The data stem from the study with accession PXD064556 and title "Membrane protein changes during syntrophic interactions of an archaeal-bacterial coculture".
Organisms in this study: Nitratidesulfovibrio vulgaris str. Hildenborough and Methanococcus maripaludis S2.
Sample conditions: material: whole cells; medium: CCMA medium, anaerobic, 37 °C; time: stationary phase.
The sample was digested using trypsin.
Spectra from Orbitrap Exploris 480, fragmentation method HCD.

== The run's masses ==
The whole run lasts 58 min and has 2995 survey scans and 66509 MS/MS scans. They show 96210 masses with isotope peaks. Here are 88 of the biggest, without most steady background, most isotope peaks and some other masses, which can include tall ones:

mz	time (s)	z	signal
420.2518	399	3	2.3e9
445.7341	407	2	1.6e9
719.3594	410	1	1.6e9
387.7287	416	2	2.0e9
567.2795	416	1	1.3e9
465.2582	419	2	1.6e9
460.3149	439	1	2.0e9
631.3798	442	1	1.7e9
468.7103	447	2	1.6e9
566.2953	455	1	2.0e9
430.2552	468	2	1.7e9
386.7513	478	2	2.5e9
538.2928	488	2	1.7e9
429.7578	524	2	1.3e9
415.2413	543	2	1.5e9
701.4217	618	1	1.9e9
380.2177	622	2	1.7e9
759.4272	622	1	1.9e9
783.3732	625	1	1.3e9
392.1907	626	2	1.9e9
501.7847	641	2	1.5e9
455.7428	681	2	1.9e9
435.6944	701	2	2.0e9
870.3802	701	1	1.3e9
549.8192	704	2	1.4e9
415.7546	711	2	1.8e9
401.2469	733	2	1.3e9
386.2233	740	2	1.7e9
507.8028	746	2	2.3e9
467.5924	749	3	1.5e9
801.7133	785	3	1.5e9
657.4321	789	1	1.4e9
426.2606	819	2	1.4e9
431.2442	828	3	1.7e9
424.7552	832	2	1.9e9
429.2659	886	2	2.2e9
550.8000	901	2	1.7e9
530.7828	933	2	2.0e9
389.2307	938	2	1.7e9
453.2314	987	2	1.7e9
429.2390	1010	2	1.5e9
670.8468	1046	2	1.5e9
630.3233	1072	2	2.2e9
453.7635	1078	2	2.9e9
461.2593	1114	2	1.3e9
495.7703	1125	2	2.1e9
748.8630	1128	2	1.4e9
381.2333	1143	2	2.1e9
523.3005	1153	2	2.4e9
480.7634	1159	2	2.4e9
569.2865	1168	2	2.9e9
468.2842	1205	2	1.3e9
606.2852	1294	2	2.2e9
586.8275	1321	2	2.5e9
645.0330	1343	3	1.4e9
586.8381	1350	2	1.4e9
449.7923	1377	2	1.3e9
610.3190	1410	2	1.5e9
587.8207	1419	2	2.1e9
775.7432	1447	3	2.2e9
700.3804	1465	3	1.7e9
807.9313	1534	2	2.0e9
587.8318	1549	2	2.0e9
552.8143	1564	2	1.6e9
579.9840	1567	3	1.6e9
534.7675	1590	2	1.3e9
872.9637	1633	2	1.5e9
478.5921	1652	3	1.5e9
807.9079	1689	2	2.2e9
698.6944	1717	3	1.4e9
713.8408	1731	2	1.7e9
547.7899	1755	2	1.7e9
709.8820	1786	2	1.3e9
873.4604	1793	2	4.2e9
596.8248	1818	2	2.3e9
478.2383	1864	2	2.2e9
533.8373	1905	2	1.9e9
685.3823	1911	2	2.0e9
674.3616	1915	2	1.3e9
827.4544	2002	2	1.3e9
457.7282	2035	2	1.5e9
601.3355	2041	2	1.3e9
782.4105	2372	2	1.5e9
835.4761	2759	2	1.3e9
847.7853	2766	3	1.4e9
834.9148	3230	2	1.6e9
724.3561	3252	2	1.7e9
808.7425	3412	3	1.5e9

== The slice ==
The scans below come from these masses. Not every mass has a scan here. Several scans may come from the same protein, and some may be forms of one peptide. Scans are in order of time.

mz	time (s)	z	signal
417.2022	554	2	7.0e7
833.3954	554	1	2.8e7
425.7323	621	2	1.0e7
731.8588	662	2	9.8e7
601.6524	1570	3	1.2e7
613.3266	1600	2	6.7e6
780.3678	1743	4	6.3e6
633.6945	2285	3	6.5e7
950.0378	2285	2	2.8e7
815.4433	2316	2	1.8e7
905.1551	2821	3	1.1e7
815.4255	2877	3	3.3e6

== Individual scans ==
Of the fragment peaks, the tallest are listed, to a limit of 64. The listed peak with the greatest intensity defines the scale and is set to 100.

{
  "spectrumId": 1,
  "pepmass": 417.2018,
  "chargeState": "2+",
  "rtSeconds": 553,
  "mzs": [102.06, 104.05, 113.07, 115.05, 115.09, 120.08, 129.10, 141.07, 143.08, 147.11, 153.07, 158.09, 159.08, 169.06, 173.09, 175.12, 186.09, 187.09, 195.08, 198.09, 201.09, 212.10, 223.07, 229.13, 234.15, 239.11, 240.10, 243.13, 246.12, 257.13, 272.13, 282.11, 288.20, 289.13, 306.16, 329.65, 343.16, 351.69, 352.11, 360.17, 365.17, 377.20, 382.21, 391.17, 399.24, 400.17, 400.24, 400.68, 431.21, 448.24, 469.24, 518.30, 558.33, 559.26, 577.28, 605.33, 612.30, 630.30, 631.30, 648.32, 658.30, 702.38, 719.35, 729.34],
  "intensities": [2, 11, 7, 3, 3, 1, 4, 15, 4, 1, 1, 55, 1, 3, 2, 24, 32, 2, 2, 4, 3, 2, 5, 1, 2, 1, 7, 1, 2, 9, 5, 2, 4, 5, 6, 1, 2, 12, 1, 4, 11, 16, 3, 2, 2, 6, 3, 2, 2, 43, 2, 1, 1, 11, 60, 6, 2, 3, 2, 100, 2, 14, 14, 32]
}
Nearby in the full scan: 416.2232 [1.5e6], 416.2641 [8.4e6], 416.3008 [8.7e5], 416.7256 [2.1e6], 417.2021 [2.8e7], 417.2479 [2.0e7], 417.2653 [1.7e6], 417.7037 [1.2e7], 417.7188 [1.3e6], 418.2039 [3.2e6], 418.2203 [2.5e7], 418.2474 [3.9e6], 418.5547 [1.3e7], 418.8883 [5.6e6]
Peak identities:
ion	m/z
immonium E	102.06
immonium M	104.05
internal-AA-CO	115.09
internal-AA	143.08
a2	158.09
b2-NH3	169.06
internal-AE-CO	173.09
y1	175.12
b2	186.09
b2 M+1	187.09
internal-AE	201.09
a3	229.13
b3-H2O	239.11
b3-NH3	240.10
b3	257.13
internal-AAE	272.13
y2-NH3	289.13
y2	306.16
internal-AAEA	343.16
y3-NH3	360.17
y3	377.20
y4-NH3	431.21
y4	448.24
y5	577.28
y6-H2O	630.30
y6	648.32
y7	719.35
Top candidate: NAAEAAMR
ID confidence: very strong

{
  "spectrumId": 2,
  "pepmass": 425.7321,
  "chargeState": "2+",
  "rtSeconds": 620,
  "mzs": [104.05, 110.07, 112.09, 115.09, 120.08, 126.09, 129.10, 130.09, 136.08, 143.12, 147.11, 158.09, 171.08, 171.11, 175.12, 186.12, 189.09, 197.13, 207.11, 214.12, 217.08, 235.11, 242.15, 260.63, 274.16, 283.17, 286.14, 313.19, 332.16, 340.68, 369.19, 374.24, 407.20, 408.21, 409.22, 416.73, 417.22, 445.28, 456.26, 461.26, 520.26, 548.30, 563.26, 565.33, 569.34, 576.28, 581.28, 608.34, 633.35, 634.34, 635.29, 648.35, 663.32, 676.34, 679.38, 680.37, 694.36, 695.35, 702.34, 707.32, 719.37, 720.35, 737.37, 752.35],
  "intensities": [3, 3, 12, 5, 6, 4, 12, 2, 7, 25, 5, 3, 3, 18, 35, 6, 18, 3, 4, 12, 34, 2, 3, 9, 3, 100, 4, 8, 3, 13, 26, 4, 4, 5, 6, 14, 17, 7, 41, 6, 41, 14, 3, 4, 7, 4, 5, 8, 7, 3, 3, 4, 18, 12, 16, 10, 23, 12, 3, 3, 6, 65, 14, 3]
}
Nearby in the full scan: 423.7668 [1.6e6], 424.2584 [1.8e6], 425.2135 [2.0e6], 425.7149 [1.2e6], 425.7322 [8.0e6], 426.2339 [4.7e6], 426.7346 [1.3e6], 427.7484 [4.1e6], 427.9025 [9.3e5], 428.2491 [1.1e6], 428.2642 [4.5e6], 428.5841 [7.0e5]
Peak identities:
ion	m/z
immonium R-NH3	112.09
immonium F	120.08
a2	143.12
y1-NH3	158.09
b2	171.11
y1	175.12
internal-SF-CO	207.11
internal-SF	235.11
y4-H2O++	274.16
y4++	283.17
b3	286.14
y5-NH3++	332.16
y5++	340.68
y6++	369.19
parent-H2O++	416.73
parent-NH3++	417.22
y3-NH3	461.26
y4-NH3	548.30
y4	565.33
a6	648.35
y5-NH3	663.32
b6	676.34
y6-NH3	720.35
y6	737.37
Top candidate: LGDSFRR
ID confidence: strong

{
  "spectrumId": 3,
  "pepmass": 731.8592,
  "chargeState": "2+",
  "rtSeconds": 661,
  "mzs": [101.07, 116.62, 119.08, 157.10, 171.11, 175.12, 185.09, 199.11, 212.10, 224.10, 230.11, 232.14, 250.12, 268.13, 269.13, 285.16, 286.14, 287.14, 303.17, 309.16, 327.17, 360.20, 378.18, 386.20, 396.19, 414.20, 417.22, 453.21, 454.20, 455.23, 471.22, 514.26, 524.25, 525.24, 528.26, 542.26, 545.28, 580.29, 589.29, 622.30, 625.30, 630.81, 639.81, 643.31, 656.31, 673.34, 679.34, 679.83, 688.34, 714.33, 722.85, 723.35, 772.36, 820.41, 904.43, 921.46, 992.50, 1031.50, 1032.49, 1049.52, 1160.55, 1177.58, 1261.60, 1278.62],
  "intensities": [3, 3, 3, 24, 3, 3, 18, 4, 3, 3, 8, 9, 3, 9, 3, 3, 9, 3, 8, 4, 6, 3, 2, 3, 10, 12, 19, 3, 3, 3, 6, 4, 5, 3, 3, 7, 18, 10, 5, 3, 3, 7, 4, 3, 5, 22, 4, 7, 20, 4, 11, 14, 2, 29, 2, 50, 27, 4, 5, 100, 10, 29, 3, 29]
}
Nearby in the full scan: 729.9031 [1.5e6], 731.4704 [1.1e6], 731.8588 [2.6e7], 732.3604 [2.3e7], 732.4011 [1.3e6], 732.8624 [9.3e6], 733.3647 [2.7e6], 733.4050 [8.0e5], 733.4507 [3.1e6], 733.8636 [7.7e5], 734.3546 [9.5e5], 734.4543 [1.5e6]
Peak identities:
ion	m/z
immonium Q	101.07
a2	157.10
internal-PT-CO	171.11
y1	175.12
b2	185.09
internal-PT	199.11
internal-TQ-H2O	212.10
internal-TQ	230.11
y2	232.14
b3-H2O	268.13
internal-TQG-H2O	269.13
b3	286.14
internal-TQG	287.14
internal-PTQ-H2O	309.16
internal-PTQ	327.17
y3	360.20
a4	386.20
b4-H2O	396.19
b4	414.20
y4	417.22
b5-H2O	453.21
b5-NH3	454.20
internal-PTQGA	455.23
b5	471.22
a6	514.26
b6-H2O	524.25
b6-NH3	525.24
y5-NH3	528.26
b6	542.26
y5	545.28
y11-H2O++	580.29
y11++	589.29
b7-H2O	625.30
y12-H2O++	630.81
y12++	639.81
b7	643.31
y6-NH3	656.31
y6	673.34
y13-H2O++	679.34
y13-NH3++	679.83
y13++	688.34
parent-H2O++	722.85
parent-NH3++	723.35
b8-H2O	772.36
y7	820.41
y8-NH3	904.43
y8	921.46
y9	992.50
y10-H2O	1031.50
y10-NH3	1032.49
y10	1049.52
y11-NH3	1160.55
y11	1177.58
y12-NH3	1261.60
y12	1278.62
Top candidate: SPTQGATFQQGQGR
ID confidence: very strong

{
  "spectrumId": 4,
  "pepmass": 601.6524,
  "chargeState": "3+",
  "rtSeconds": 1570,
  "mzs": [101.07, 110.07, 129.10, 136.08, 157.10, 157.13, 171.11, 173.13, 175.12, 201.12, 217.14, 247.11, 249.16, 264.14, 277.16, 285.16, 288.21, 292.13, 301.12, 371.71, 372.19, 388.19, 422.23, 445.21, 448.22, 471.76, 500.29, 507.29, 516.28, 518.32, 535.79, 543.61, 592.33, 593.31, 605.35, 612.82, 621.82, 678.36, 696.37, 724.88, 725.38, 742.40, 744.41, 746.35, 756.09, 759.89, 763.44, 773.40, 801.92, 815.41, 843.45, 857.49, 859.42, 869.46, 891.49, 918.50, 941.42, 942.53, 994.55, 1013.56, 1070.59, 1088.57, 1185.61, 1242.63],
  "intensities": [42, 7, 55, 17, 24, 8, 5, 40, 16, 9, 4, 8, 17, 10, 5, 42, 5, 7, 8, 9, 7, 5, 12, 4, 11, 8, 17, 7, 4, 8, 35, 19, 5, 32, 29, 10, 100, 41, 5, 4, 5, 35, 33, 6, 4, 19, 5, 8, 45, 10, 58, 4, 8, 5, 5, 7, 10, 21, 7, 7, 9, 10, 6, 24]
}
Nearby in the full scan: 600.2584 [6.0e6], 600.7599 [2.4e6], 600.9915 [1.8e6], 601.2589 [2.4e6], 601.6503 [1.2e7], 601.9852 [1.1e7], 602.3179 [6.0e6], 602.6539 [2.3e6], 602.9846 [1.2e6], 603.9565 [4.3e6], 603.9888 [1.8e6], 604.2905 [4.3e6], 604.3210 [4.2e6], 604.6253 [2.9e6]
Peak identities:
ion	m/z
immonium H	110.07
immonium Y	136.08
a2	173.13
y1	175.12
b2	201.12
y4	500.29
y11++	696.37
y12++	724.88
y12++ M+1	725.38
y6	744.41
y13++	773.40
y14++	801.92
y7	857.49
y8	994.55
Top candidate: TVGPGPHYHLPFPVER
ID confidence: very strong
Probable co-eluting peptide: GVQYLGNGAVTHSMVIR/3 at m/z 601.32, with b2 157.10, b3 285.16, y2 288.21, b4 448.22, y4 518.32, y5 605.35, y6 742.40, y7 843.45, y8 942.53, y9 1013.56

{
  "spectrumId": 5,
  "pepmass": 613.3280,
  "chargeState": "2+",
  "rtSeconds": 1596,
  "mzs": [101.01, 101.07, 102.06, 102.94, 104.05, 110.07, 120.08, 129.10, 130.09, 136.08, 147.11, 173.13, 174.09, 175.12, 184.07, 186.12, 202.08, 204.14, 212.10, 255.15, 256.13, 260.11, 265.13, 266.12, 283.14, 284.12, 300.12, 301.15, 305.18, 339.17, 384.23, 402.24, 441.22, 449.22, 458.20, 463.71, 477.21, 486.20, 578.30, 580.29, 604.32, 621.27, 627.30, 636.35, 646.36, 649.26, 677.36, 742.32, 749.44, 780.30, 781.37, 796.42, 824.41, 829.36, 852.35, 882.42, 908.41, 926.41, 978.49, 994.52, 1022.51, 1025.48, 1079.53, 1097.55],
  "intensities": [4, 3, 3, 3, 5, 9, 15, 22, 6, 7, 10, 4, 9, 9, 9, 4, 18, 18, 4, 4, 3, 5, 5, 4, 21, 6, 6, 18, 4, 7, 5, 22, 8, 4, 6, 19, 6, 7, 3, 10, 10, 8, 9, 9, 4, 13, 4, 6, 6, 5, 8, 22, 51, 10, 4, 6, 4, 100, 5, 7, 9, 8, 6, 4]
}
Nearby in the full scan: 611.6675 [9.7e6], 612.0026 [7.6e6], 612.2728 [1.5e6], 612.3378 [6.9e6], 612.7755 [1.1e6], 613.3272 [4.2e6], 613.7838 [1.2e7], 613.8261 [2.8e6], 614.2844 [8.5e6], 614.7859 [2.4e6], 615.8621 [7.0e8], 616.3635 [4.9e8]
Peak identities:
ion	m/z
immonium E	102.06
immonium F	120.08
y1-H2O	129.10
y1-NH3	130.09
y1	147.11
y2-H2O	186.12
y2	204.14
internal-PTG	256.13
y3	305.18
b5++	339.17
y4-H2O	384.23
y4	402.24
b4	580.29
parent-H2O++	604.32
y6	646.36
a6	796.42
b6	824.41
a8	994.52
b8	1022.51
b9	1079.53
Top candidate: FREFPFPTGK
ID confidence: very strong
Probable co-eluting peptide: NSVPSDWYMK/2 at m/z 613.78, with b2 202.08, b3 301.15, y3 441.22, y6 829.36, y7 926.41, y8 1025.48

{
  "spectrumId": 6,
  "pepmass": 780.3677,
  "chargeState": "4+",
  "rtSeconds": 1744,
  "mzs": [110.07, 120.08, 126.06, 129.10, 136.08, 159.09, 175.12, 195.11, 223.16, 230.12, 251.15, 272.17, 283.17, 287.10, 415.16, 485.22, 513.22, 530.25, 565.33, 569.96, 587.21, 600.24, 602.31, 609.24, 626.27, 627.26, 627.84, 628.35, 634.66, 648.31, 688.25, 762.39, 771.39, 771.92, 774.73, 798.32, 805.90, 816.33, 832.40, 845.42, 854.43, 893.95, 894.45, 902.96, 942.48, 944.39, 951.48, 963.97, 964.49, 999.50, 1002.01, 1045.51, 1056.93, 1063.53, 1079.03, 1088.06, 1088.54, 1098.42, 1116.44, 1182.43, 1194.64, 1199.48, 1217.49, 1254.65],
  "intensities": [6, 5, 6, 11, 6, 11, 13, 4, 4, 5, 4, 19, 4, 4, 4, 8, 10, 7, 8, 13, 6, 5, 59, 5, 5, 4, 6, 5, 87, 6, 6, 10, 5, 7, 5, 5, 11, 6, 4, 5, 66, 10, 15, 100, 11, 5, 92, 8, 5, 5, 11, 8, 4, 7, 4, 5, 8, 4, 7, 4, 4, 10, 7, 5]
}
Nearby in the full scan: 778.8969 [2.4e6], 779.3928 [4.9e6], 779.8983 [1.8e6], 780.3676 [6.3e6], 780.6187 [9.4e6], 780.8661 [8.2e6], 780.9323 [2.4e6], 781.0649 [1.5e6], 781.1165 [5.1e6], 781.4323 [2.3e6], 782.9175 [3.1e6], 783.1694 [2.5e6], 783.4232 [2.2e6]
Relative to scan 2, the neutral mass is about 2267.99 Da heavier. Recurring here: scan 2's y1, y4 and y4++.
Peak identities:
ion	m/z
immonium F	120.08
immonium W	159.09
y1	175.12
internal-PP	195.11
b2	230.12
y4++	283.17
internal-GGGD	287.10
b5-NH3	513.22
y4	565.33
y15+++	569.96
y16+++	602.31
b7-H2O	626.27
b7-NH3	627.26
y10++	627.84
y17+++	634.66
y13++	762.39
b9-H2O	798.32
y14++	805.90
b9	816.33
y15-H2O++	845.42
y15++	854.43
y16-H2O++	893.95
y16-NH3++	894.45
y16++	902.96
y17-H2O++	942.48
b10	944.39
y17++	951.48
y18++	1002.01
y20-H2O++	1079.03
b12-H2O	1098.42
b12	1116.44
b13-H2O	1199.48
b13	1217.49
y10	1254.65
Top candidate: QTGGWGGGDQGDTPPPSGPDFEKLGDSFRR
ID confidence: strong

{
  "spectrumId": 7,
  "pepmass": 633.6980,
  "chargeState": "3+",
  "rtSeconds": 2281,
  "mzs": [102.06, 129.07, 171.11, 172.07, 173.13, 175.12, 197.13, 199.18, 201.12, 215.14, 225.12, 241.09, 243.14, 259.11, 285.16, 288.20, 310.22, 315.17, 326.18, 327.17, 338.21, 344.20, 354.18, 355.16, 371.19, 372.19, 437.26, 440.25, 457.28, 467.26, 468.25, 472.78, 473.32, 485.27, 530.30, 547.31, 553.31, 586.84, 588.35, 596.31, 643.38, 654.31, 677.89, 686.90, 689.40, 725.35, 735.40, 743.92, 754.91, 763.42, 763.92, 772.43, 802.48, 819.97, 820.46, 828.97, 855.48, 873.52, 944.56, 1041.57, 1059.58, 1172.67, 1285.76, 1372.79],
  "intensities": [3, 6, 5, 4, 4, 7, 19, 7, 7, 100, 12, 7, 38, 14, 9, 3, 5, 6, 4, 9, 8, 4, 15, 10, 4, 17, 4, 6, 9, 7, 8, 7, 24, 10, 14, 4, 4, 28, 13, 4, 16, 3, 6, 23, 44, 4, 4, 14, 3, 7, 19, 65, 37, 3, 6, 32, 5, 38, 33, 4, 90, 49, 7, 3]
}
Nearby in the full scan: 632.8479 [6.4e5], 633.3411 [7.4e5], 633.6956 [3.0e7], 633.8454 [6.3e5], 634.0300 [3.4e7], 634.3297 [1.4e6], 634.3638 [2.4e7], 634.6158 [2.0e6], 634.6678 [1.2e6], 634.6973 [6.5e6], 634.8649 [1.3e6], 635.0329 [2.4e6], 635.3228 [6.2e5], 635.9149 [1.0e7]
Peak identities:
ion	m/z
a1	102.06
internal-IG	171.11
internal-GN	172.07
internal-SL-CO	173.13
y1	175.12
internal-SL	201.12
a2	215.14
b2-H2O	225.12
internal-GNS-H2O	241.09
b2	243.14
internal-GNS	259.11
internal-IGN	285.16
y2	288.20
internal-NSL	315.17
b3-H2O	338.21
internal-IDAA	371.19
internal-IGNS	372.19
y8++	437.26
y9++	472.78
y4	473.32
y10++	530.30
y11++	586.84
y5	588.35
b6-H2O	596.31
y12++	643.38
y13-H2O++	677.89
y13++	686.90
y6	689.40
y14-NH3++	735.40
y14++	743.92
y15-H2O++	763.42
y15-NH3++	763.92
y15++	772.43
y7	802.48
y16-H2O++	819.97
y16-NH3++	820.46
y16++	828.97
y8	873.52
y9	944.56
y10-H2O	1041.57
y10	1059.58
y11	1172.67
y12	1285.76
y13	1372.79
Top candidate: EIIGNSLIDAALTDGKLR
ID confidence: strong

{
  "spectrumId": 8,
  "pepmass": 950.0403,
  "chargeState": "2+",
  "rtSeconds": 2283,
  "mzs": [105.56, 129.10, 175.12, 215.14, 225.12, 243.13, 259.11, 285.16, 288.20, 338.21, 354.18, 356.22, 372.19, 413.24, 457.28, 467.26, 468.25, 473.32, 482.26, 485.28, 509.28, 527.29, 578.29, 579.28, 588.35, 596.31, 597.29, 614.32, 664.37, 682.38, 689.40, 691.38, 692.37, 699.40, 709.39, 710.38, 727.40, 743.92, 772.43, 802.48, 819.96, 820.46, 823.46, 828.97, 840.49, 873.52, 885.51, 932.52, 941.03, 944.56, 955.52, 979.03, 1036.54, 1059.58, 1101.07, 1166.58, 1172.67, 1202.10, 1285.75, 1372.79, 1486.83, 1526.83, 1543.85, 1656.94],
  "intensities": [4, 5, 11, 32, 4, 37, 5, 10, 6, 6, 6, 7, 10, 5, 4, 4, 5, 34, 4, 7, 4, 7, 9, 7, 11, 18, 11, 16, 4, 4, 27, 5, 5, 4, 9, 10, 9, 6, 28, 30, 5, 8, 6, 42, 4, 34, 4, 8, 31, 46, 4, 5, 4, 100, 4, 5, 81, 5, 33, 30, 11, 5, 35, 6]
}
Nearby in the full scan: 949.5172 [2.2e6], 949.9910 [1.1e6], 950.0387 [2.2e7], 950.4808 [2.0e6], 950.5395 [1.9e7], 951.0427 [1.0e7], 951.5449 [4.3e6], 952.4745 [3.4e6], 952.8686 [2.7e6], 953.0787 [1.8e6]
The same neutral mass as scan 7, at another charge and at about the same time. Shared peaks include scan 7's y9, y10, y11, y12, y13, y14++, y15++ and y16++.
Peak identities:
ion	m/z
y1	175.12
a2	215.14
b2-H2O	225.12
b2	243.13
internal-GNS	259.11
internal-IGN	285.16
y2	288.20
b3-H2O	338.21
b3	356.22
internal-IGNS	372.19
b4	413.24
y4	473.32
b5-H2O	509.28
b5	527.29
y5	588.35
b6-H2O	596.31
b6-NH3	597.29
b6	614.32
y6	689.40
b7-H2O	709.39
b7-NH3	710.38
b7	727.40
y14++	743.92
y15++	772.43
y7	802.48
y16-H2O++	819.96
y16-NH3++	820.46
b8-NH3	823.46
y16++	828.97
b8	840.49
y8	873.52
y17++	885.51
parent-H2O++	941.03
y9	944.56
b9	955.52
y10	1059.58
y11	1172.67
y12	1285.75
y13	1372.79
y14	1486.83
y15-NH3	1526.83
y15	1543.85
y16	1656.94
Top candidate: EIIGNSLIDAALTDGKLR
ID confidence: very strong

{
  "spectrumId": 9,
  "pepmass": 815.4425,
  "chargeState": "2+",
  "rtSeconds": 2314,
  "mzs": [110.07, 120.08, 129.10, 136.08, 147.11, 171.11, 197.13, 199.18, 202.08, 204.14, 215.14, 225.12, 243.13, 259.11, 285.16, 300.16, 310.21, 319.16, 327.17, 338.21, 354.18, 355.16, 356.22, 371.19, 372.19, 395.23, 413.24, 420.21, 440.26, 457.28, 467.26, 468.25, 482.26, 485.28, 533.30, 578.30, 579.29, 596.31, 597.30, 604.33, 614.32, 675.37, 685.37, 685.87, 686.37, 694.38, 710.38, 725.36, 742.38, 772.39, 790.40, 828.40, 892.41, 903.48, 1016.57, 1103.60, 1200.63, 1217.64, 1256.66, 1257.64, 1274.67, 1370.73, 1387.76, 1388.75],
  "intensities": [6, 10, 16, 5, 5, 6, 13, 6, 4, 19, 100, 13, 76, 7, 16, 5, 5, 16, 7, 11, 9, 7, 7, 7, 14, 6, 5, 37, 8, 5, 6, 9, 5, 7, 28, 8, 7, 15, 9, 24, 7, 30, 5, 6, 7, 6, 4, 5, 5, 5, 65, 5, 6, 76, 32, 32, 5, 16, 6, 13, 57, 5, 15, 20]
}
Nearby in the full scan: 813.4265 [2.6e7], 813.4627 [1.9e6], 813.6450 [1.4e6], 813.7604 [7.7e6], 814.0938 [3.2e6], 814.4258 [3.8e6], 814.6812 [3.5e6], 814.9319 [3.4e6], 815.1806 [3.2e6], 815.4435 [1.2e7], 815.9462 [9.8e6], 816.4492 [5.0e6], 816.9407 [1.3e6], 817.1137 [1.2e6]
Relative to scan 8, the neutral mass is about 269.20 Da lighter. The peaks in common include that scan's b2, b3, b4 and b6. Shifted by that mass: scan 8's y5 to 319.16 (y3 here), y6 to 420.21 (y4 here), y7 to 533.30 (y5 here), y8 to 604.33 (y6 here), y9 to 675.37 (y7 here).
Peak identities:
ion	m/z
y1-H2O	129.10
y1	147.11
internal-IG	171.11
internal-NS	202.08
y2	204.14
a2	215.14
b2-H2O	225.12
b2	243.13
internal-GNS	259.11
internal-IGN	285.16
internal-IDA	300.16
y3	319.16
b3-H2O	338.21
b3	356.22
internal-IDAA	371.19
internal-IGNS	372.19
b4-H2O	395.23
b4	413.24
y4	420.21
y5	533.30
b6-H2O	596.31
b6-NH3	597.30
y6	604.33
b6	614.32
y7	675.37
y14-H2O++	685.37
y14-NH3++	685.87
y14-NH3++ M+1	686.37
y14++	694.38
y8-H2O	772.39
y8	790.40
y9	903.48
y10	1016.57
y11	1103.60
y12	1217.64
y13-H2O	1256.66
y13-NH3	1257.64
y13	1274.67
y14-NH3	1370.73
y14	1387.76
Top candidate: EIIGNSLIDAALTDGK
ID confidence: very strong

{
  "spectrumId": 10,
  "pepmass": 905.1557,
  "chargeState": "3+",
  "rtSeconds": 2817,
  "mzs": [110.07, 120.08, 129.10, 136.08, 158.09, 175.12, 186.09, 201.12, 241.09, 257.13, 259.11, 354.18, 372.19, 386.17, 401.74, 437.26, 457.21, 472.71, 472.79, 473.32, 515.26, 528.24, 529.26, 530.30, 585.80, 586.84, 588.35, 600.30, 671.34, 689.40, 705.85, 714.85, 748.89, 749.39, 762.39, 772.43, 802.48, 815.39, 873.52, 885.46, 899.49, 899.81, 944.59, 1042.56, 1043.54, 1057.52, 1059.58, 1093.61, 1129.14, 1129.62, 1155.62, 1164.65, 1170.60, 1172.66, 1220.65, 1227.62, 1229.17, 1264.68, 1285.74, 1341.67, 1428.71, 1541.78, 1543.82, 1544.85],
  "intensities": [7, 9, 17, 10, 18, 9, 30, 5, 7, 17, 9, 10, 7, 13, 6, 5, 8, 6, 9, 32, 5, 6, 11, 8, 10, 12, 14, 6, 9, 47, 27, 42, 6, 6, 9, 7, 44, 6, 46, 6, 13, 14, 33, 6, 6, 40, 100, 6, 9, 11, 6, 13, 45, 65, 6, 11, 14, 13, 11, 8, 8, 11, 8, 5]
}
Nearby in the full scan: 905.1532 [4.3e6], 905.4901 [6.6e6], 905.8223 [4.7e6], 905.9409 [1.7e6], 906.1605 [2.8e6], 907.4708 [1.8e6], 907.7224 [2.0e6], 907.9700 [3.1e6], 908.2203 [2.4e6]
Against scan 7, this peptide measures about 814.37 Da heavier. The peaks in common include that scan's y8, y8++, y10, y10++, y11, y11++, y12 and y15++. Moved by the same mass: that scan's b2 to 1057.52 (b10 here).
Peak identities:
ion	m/z
a2	158.09
y1	175.12
b2	186.09
internal-SL	201.12
internal-GNS-H2O	241.09
b3	257.13
internal-GNS	259.11
internal-IGNS	372.19
b4	386.17
y7++	401.74
y8++	437.26
b5	457.21
y4	473.32
b6	528.24
b10++	529.26
y10++	530.30
b11++	585.80
y11++	586.84
y5	588.35
b13++	671.34
y6	689.40
b14-H2O++	705.85
b14++	714.85
b15-H2O++	762.39
y15++	772.43
y7	802.48
b8	815.39
y8	873.52
b17++	885.46
parent-NH3+++	899.49
y10-NH3	1042.56
b10	1057.52
y10	1059.58
y20++	1093.61
y21++	1129.14
y22++	1164.65
b11	1170.60
y11	1172.66
y23-NH3++	1220.65
b12	1227.62
y23++	1229.17
y24++	1264.68
y12	1285.74
b13	1341.67
b14	1428.71
b15	1541.78
Top candidate: NAAEAAMREIIGNSLIDAALTDGKLR
ID confidence: very strong

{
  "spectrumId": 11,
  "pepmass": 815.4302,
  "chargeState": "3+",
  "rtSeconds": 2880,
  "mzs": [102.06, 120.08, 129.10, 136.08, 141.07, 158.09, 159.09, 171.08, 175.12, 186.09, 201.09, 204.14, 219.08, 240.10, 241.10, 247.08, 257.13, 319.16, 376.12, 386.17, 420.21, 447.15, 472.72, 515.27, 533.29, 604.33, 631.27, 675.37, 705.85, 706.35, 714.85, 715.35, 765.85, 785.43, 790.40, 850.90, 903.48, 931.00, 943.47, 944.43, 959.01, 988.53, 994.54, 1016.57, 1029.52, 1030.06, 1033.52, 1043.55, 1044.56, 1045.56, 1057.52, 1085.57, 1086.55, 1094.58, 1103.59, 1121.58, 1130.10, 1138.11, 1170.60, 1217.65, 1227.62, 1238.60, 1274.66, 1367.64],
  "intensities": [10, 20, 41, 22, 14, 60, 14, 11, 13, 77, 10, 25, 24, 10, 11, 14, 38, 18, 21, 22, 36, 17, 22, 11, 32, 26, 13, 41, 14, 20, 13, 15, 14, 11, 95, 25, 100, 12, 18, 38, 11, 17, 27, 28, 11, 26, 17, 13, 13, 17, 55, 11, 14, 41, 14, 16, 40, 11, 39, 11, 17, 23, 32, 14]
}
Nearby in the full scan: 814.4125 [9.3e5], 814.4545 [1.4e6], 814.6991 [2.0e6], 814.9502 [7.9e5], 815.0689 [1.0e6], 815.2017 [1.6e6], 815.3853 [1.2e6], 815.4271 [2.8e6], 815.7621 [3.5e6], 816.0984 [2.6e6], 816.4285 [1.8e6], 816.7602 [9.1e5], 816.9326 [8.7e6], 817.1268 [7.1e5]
Relative to scan 10, this peptide measures about 269.18 Da lighter. Recurring here: that scan's b2, b3, b4, b10, b11, b12 and b14++. Moved by the same mass: scan 10's y6 to 420.21 (y4 here), y7 to 533.29 (y5 here), y8 to 604.33 (y6 here), y10 to 790.40 (y8 here), y11 to 903.48 (y9 here).
Peak identities:
ion	m/z
immonium E	102.06
y1-H2O	129.10
a2	158.09
b2	186.09
internal-AE	201.09
y2	204.14
b3-NH3	240.10
b3	257.13
y3	319.16
b4	386.17
y4	420.21
b9++	472.72
y5	533.29
y6	604.33
y7	675.37
b14-H2O++	705.85
b14-NH3++	706.35
b14++	714.85
b14++ M+1	715.35
y8	790.40
y9	903.48
b9	944.43
y18++	959.01
y19++	994.54
y10	1016.57
a10	1029.52
y20++	1030.06
b10	1057.52
y21++	1094.58
y11	1103.59
y22-NH3++	1121.58
y22++	1130.10
b11	1170.60
y12	1217.65
b12	1227.62
y13	1274.66
Top candidate: NAAEAAMREIIGNSLIDAALTDGK
ID confidence: strong

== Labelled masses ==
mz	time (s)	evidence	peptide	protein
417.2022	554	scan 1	NAAEAAMR	Protein HflK (Q72E94)
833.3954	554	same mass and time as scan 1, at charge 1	NAAEAAMR	Protein HflK (Q72E94)
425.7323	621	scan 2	LGDSFRR	Protein HflK (Q72E94)
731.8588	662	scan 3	SPTQGATFQQGQGR	Protein HflK (Q72E94)
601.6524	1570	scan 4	TVGPGPHYHLPFPVER	Protein HflK (Q72E94)
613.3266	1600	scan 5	FREFPFPTGK	Protein HflK (Q72E94)
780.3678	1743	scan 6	QTGGWGGGDQGDTPPPSGPDFEKLGDSFRR	Protein HflK (Q72E94)
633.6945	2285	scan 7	EIIGNSLIDAALTDGKLR	Protein HflK (Q72E94)
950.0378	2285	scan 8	EIIGNSLIDAALTDGKLR	Protein HflK (Q72E94)
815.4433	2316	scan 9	EIIGNSLIDAALTDGK	Protein HflK (Q72E94)
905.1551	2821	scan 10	NAAEAAMREIIGNSLIDAALTDGKLR	Protein HflK (Q72E94)
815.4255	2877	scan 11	NAAEAAMREIIGNSLIDAALTDGK	Protein HflK (Q72E94)

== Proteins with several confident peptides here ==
- Scans 1, 2, 3, 4, 5, 6, 7, 8, 9, 10 and 11: 10 peptides of Protein HflK (DVU_0684, Q72E94, Nitratidesulfovibrio vulgaris). These scans cover residues 25-64, 99-114, 132-145 and 190-215 of its 378 residues.